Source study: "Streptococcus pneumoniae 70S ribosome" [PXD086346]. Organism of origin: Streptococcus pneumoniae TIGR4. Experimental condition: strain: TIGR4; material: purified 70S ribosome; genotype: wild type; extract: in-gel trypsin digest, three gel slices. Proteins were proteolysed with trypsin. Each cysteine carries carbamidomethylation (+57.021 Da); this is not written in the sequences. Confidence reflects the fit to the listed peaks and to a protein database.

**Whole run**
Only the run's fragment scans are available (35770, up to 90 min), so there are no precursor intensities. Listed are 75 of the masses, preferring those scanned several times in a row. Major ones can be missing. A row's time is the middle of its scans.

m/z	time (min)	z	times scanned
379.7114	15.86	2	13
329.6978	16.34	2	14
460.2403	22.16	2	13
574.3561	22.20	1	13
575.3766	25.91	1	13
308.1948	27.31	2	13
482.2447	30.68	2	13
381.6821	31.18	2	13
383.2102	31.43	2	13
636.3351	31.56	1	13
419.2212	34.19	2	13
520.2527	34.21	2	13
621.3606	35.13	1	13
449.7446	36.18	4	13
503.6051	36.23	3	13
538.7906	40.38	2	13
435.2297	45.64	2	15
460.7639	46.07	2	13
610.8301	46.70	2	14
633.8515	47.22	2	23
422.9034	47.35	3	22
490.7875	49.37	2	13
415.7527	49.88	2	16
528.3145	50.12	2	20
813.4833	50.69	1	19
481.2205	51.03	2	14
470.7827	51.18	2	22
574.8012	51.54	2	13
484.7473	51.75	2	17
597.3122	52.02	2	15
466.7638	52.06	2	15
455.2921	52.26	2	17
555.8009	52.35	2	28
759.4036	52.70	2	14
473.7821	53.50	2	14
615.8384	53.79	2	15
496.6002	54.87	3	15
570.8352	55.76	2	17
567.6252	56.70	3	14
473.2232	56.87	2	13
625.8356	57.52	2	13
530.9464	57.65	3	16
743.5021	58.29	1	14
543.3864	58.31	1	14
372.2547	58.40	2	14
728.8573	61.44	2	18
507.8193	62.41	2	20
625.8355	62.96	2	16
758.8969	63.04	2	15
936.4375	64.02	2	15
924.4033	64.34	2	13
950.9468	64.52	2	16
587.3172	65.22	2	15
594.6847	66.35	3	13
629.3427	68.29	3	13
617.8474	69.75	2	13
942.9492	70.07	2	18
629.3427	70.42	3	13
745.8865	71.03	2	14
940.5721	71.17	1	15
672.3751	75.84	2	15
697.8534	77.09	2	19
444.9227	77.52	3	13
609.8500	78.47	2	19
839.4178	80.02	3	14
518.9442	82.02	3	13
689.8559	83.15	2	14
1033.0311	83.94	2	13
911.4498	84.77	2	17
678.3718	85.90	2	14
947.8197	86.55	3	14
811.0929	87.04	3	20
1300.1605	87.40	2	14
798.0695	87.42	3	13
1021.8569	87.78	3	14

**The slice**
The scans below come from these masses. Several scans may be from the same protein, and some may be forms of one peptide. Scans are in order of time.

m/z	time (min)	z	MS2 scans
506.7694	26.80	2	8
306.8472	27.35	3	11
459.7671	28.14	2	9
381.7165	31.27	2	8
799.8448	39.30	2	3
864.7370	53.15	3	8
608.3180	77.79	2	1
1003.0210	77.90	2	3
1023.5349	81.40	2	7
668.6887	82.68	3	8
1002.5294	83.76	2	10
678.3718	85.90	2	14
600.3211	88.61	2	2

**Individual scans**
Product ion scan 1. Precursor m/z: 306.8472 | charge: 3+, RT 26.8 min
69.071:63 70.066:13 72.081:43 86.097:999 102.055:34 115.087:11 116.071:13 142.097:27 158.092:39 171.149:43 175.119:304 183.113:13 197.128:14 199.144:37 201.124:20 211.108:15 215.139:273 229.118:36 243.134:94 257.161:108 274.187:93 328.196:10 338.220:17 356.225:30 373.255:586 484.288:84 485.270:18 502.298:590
Peak labels:
72.08 → immonium V
158.09 → y1-NH3
175.12 → y1
257.16 → y2-NH3
274.19 → y2
Best hit: RQAAAFVR, probable, 90%

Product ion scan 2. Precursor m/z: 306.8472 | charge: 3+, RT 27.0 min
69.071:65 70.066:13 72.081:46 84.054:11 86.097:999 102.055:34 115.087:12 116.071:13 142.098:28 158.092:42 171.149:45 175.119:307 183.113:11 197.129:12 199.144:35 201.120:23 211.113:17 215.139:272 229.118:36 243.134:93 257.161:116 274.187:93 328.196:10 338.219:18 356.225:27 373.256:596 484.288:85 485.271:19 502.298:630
Peak labels:
72.08 → immonium V
158.09 → y1-NH3
175.12 → y1
257.16 → y2-NH3
274.19 → y2
Best hit: RQAAAFVR, probable, 90%

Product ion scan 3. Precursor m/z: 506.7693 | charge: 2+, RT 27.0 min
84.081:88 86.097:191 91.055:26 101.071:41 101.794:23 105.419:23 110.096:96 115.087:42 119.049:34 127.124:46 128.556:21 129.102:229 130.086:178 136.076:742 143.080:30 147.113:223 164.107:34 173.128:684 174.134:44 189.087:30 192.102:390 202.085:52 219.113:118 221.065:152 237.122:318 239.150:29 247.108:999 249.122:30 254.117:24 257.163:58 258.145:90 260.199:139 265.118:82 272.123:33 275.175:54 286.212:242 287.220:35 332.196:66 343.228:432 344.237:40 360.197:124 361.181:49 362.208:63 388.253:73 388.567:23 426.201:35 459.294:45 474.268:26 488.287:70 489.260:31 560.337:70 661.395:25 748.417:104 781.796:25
Peak labels:
84.08 → immonium K-NH3
86.10 → immonium L/I
101.07 → immonium Q
129.10 → y1-H2O
130.09 → y1-NH3
136.08 → immonium Y
147.11 → y1
189.09 → internal TS
237.12 → a2
247.11 → b2-H2O
257.16 → y2-H2O
258.15 → y2-NH3
265.12 → b2
275.18 → y2
388.25 → y3
459.29 → y4
560.34 → y5
661.40 → y6
748.42 → y7
Best hit: YTSTTALQK, confident, 99%

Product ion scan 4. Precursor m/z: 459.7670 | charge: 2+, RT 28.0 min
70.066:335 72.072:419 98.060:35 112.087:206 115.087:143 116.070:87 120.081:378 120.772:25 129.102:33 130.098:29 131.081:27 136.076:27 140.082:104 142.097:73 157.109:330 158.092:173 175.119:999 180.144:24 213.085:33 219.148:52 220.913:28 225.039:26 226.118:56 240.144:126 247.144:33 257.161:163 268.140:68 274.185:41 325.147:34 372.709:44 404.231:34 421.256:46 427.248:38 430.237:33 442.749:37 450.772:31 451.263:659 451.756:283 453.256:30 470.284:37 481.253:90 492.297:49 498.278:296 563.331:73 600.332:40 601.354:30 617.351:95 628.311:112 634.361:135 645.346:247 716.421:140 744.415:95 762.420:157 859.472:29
Peak labels:
112.09 → immonium R-NH3
120.08 → immonium F
157.11 → y1-H2O
158.09 → y1-NH3
175.12 → y1
219.15 → internal FV-CO
247.14 → internal FV
257.16 → y2-NH3
268.14 → b2-NH3
274.19 → y2
372.71 → b7²⁺
404.23 → y3-NH3
421.26 → y3
427.25 → b4
470.28 → a5
481.25 → b5-NH3
492.30 → y4
498.28 → b5
563.33 → y5
617.35 → y6-NH3
628.31 → b6-NH3
634.36 → y6
645.35 → b6
716.42 → a7
744.42 → b7
762.42 → y7
Best hit: RQAAAFVR, confident, 99%

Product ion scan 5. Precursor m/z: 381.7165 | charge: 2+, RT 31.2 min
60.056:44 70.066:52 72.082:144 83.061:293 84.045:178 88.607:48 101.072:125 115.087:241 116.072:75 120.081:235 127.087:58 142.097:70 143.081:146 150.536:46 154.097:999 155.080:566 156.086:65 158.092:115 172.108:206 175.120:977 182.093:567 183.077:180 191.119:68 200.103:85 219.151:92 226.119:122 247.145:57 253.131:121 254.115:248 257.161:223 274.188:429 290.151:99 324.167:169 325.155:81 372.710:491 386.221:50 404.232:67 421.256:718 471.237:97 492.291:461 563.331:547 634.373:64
Relative to scan 4, this peptide measures about 156.10 Da lighter. The peaks in common include scan 4's y1, y2, y3, y4, y5 and y6.
Peak labels:
72.08 → immonium V
84.05 → immonium Q-NH3
101.07 → a1
115.09 → internal AA-CO
120.08 → immonium F
143.08 → internal AA
158.09 → y1-NH3
172.11 → a2
175.12 → y1
182.09 → b2-H2O
183.08 → b2-NH3
200.10 → b2
219.15 → internal FV-CO
247.15 → internal FV
253.13 → b3-H2O
254.12 → b3-NH3
257.16 → y2-NH3
274.19 → y2
290.15 → internal AAF
324.17 → b4-H2O
325.16 → b4-NH3
372.71 → precursor-H2O²⁺
404.23 → y3-NH3
421.26 → y3
471.24 → b5-H2O
492.29 → y4
563.33 → y5
634.37 → y6
Best hit: QAAAFVR, confident, 99%

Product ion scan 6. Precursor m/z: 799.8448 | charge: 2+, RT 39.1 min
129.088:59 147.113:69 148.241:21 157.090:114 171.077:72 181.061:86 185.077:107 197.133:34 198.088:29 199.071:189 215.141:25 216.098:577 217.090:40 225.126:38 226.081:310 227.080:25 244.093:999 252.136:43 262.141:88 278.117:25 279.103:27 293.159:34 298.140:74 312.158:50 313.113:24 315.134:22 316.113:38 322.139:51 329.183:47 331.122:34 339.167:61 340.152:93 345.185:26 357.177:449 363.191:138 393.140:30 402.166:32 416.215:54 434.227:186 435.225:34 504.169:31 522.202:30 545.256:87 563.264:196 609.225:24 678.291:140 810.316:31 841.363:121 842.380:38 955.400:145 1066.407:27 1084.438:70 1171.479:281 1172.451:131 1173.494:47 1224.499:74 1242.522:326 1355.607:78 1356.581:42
Peak labels:
147.11 → y1
216.10 → a2
226.08 → b2-H2O
244.09 → b2
262.14 → y2
278.12 → internal NY
316.11 → internal DEA
329.18 → a3
339.17 → b3-H2O
340.15 → b3-NH3
357.18 → b3
363.19 → y3
393.14 → internal NYD
416.22 → y4-H2O
434.23 → y4
545.26 → y5-H2O
563.26 → y5
678.29 → y6
841.36 → y7
955.40 → y8
1084.44 → y9
1171.48 → y10
1224.50 → y11-H2O
1242.52 → y11
1355.61 → y12
Best hit: NEIASENYDEATDK, confident, 99%

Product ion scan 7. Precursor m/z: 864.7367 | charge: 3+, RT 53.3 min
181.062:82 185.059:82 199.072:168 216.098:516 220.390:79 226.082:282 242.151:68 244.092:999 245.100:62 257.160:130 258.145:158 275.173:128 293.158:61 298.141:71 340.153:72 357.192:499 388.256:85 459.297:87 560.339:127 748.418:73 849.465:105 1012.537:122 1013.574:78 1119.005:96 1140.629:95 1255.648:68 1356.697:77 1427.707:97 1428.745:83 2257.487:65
Relative to scan 6, this peptide measures about 993.51 Da heavier. Shared peaks include that scan's b2. Shifted by that mass: that scan's y1 to 1140.63 (y10 here), y2 to 1255.65 (y11 here), y3 to 1356.70 (y12 here).
Peak labels:
216.10 → a2
226.08 → b2-H2O
242.15 → internal LQ
244.09 → b2
257.16 → y2-H2O
258.15 → y2-NH3
275.17 → y2
340.15 → b3-NH3
388.26 → y3
459.30 → y4
560.34 → y5
748.42 → y7
849.47 → y8
1012.54 → y9
1140.63 → y10
1255.65 → y11
1356.70 → y12
Best hit: NEIASENYDEATDKYTSTTALQK, confident, 99%

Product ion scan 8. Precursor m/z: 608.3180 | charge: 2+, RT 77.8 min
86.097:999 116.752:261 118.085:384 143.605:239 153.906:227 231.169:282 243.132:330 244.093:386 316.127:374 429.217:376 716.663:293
Peak labels:
86.10 → immonium L/I
118.09 → y1
231.17 → y2
243.13 → internal IE
244.09 → b3
429.22 → internal PM[Oxidation]AI
Best hit: GDAAPM[Oxidation]AIIELV, probable, 90%

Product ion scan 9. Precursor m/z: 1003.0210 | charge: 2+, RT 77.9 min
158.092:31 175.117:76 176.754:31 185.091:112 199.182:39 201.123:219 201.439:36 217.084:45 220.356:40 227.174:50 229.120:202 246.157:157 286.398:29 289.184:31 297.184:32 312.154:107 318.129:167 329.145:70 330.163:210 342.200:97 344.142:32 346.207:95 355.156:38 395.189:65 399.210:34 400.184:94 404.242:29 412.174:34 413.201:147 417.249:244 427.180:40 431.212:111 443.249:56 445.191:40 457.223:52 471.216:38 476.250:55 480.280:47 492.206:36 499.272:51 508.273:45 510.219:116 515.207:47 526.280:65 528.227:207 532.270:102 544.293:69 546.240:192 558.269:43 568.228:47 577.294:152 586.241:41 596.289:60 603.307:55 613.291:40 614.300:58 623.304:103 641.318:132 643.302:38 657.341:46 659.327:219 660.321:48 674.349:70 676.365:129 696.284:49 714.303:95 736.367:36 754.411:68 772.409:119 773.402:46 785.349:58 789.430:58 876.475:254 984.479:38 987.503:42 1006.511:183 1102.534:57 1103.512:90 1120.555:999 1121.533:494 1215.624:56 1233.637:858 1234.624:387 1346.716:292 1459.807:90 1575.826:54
Peak labels:
158.09 → y1-NH3
175.12 → y1
199.18 → internal LL-CO
201.12 → a2
217.08 → internal TD
227.17 → internal LL
229.12 → b2
246.16 → y2
312.15 → b3-H2O
318.13 → internal TTD
330.16 → b3
413.20 → b4-H2O
431.21 → b4
443.25 → internal TDLL
445.19 → internal IN[Deamidated]ES
476.25 → y4
528.23 → b5-H2O
546.24 → b5
577.29 → y5
641.32 → b6-H2O
659.33 → b6
676.37 → y6
754.41 → b7-H2O
772.41 → b7
876.48 → y8
987.50 → y9-H2O
1102.53 → y10-H2O
1103.51 → y10-NH3
1120.56 → y10
1215.62 → y11-H2O
1233.64 → y11
1346.72 → y12
1459.81 → y13
Best hit: DLTTDLLIN[Deamidated]ESIVTTEAR, likely, 65%

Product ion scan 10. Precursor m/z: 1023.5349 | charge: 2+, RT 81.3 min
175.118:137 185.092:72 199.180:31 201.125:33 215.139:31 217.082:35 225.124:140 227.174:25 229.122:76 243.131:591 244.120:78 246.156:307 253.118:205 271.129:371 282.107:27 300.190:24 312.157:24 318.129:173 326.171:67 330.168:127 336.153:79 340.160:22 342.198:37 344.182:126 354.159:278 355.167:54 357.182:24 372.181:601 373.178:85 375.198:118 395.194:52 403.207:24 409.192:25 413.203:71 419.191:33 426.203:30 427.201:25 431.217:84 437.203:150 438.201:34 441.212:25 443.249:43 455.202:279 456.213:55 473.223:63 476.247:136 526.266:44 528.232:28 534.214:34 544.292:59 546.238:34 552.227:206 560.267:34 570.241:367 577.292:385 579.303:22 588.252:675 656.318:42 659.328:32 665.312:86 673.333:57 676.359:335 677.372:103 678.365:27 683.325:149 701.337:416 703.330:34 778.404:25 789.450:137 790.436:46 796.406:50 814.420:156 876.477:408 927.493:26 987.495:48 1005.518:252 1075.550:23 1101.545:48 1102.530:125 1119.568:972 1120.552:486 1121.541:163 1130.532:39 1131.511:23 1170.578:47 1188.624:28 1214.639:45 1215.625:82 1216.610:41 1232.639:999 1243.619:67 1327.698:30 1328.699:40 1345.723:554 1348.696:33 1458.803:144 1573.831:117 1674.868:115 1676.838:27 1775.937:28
Peak labels:
175.12 → y1
199.18 → internal LL-CO
201.13 → internal SI
215.14 → internal LT
217.08 → internal TD
227.17 → internal LL
243.13 → a2
246.16 → y2
253.12 → b2-H2O
271.13 → b2
300.19 → internal SIV
312.16 → internal TDL-H2O
318.13 → internal TTD
330.17 → internal TDL
344.18 → a3
357.18 → y3-H2O
372.18 → b3
375.20 → y3
443.25 → internal TDLL
473.22 → b4
476.25 → y4
560.27 → y5-NH3
570.24 → b5-H2O
577.29 → y5
588.25 → b5
659.33 → y6-NH3
676.36 → y6
683.33 → b6-H2O
701.34 → b6
789.45 → y7
796.41 → b7-H2O
814.42 → b7
876.48 → y8
927.49 → b8
987.50 → y9-H2O
1005.52 → y9
1101.55 → y10-H2O
1102.53 → y10-NH3
1119.57 → y10
1170.58 → b10
1214.64 → y11-H2O
1215.63 → y11-NH3
1232.64 → y11
1327.70 → y12-H2O
1328.70 → y12-NH3
1345.72 → y12
1458.80 → y13
1573.83 → y14
1674.87 → y15
1775.94 → y16
Best hit: [Acetyl]-DLTTDLLINESIVTTEAR, probable, 85%

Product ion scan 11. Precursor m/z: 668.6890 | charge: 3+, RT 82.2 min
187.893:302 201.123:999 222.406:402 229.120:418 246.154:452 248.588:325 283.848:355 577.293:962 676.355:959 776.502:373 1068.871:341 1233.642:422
Against scan 10, this peptide measures about 42.01 Da lighter. The peaks in common include that scan's y2, y5 and y6. Moved by the same mass: that scan's b2 to 229.12.
Peak labels:
201.12 → a2
229.12 → b2
246.15 → y2
577.29 → y5
676.36 → y6
Best hit: DLTTDLLINESIVTTEAR, possible, 60%

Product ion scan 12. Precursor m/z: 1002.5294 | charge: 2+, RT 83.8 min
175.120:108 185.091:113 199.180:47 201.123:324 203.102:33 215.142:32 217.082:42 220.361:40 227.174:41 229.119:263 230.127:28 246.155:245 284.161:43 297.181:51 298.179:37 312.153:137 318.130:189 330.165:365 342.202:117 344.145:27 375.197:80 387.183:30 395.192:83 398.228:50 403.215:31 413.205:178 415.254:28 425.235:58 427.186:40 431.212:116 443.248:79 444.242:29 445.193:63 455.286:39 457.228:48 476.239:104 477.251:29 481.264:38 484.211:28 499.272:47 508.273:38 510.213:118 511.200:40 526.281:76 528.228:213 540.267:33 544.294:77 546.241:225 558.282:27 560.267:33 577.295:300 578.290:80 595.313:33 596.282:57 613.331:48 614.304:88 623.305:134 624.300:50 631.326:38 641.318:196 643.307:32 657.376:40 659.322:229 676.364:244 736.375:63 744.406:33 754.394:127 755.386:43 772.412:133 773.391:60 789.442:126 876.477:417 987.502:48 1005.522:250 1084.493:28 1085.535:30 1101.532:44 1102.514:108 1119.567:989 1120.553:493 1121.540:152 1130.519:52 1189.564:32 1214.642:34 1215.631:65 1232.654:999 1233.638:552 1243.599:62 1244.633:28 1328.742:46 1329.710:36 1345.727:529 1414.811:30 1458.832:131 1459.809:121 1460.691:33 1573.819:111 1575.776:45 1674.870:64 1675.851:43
Compared with scan 10, the neutral mass is about 42.01 Da lighter. Shared peaks include that scan's y8, y9, y10, y11, y12, y13, y14 and y15. Moved by the same mass: that scan's b2 to 229.12, b3 to 330.17, b4 to 431.21, b5 to 546.24, b6 to 659.32.
Peak labels:
175.12 → y1
185.09 → internal TT-H2O
199.18 → internal LL-CO
201.12 → a2
203.10 → internal TT
217.08 → internal TD
227.17 → internal LL
229.12 → b2
246.16 → y2
312.15 → b3-H2O
318.13 → internal TTD
330.17 → b3
342.20 → internal DLL
375.20 → y3
413.21 → b4-H2O
415.25 → internal IVTT
431.21 → b4
443.25 → internal TDLL
455.29 → internal DLLI
476.24 → y4
528.23 → b5-H2O
546.24 → b5
560.27 → y5-NH3
577.30 → y5
631.33 → a6
641.32 → b6-H2O
659.32 → b6
676.36 → y6
754.39 → b7-H2O
772.41 → b7
789.44 → y7
876.48 → y8
987.50 → y9-H2O
1005.52 → y9
1101.53 → y10-H2O
1119.57 → y10
1214.64 → y11-H2O
1215.63 → b11
1232.65 → y11
1345.73 → y12
1458.83 → y13
1573.82 → y14
1674.87 → y15
Best hit: DLTTDLLINESIVTTEAR, confident, 99%

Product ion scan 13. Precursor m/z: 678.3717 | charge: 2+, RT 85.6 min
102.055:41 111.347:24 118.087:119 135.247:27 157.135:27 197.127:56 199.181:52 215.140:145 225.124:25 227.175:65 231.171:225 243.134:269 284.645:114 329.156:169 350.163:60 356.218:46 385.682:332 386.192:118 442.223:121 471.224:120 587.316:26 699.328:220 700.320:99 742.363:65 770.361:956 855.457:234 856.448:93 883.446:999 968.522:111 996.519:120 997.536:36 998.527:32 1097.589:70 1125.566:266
Peak labels:
102.06 → immonium E
118.09 → y1
199.18 → internal II-CO
215.14 → internal IE-CO
225.12 → internal IE-H2O
227.18 → internal II
231.17 → y2
243.13 → internal IE
284.65 → b6²⁺
329.16 → b3
350.16 → b7²⁺
356.22 → internal IIE
385.68 → b8²⁺
442.22 → b9²⁺
471.22 → b5
699.33 → b7
742.36 → a8
770.36 → b8
883.45 → b9
996.52 → b10
1125.57 → b11
Best hit: RGDAAPMAIIELV, confident, 99%

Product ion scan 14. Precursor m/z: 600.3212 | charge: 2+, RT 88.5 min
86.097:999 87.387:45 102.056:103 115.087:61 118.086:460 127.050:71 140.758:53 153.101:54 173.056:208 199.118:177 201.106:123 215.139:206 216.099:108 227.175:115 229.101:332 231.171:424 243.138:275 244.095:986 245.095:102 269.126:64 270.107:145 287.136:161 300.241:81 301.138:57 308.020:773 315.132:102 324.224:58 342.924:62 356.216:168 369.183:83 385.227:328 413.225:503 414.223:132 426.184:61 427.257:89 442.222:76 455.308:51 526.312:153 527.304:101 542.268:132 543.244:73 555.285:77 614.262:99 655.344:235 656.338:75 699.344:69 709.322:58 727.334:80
Compared with scan 8, this peptide measures about 15.99 Da lighter. Recurring here: that scan's b3, y1 and y2.
Peak labels:
86.10 → immonium L/I
102.06 → immonium E
118.09 → y1
173.06 → b2
216.10 → a3
231.17 → y2
244.10 → b3
287.14 → a4
315.13 → b4
413.23 → internal PMAI
427.26 → internal AIIE
614.26 → b7
727.33 → b8
Best hit: GDAAPMAIIELV, confident, 99%

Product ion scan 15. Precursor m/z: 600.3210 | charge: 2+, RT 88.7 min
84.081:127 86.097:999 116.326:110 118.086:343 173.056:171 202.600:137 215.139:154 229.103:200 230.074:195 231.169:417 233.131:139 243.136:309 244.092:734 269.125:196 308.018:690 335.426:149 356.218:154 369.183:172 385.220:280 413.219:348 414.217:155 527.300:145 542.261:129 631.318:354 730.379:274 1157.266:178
The same precursor as scan 14 and at about the same time. Recurring here: scan 14's b2, b3, y1 and y2.
Peak labels:
86.10 → immonium L/I
118.09 → y1
173.06 → b2
231.17 → y2
244.09 → b3
356.22 → internal IIE
413.22 → internal PMAI
Best hit: GDAAPMAIIELV, probable, 90%

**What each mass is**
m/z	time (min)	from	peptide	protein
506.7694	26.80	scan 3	YTSTTALQK	rplQ
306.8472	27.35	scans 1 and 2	RQAAAFVR	rplQ
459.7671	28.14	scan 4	RQAAAFVR	rplQ
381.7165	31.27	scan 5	QAAAFVR	rplQ
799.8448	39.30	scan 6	NEIASENYDEATDK	rplQ
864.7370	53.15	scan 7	NEIASENYDEATDKYTSTTALQK	rplQ
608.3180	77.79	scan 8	GDAAPM[Oxidation]AIIELV	rplQ
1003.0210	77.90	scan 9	DLTTDLLIN[Deamidated]ESIVTTEAR (uncertain)	rplQ, if the peptide is right
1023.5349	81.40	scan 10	[Acetyl]-DLTTDLLINESIVTTEAR	rplQ
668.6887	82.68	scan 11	DLTTDLLINESIVTTEAR (uncertain)	rplQ, if the peptide is right
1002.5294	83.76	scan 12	DLTTDLLINESIVTTEAR	rplQ
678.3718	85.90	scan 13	RGDAAPMAIIELV	rplQ
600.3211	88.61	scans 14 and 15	GDAAPMAIIELV	rplQ

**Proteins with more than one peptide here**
- Scans 1, 2, 3, 4, 5, 6, 7, 8, 10, 12, 13, 14 and 15: 8 peptides of Large ribosomal subunit protein bL17 (rplQ, Q97ST6). These scans cover residues 19-36, 60-90 and 116-128 of its 128 residues. Scans 9 and 11 may belong here too.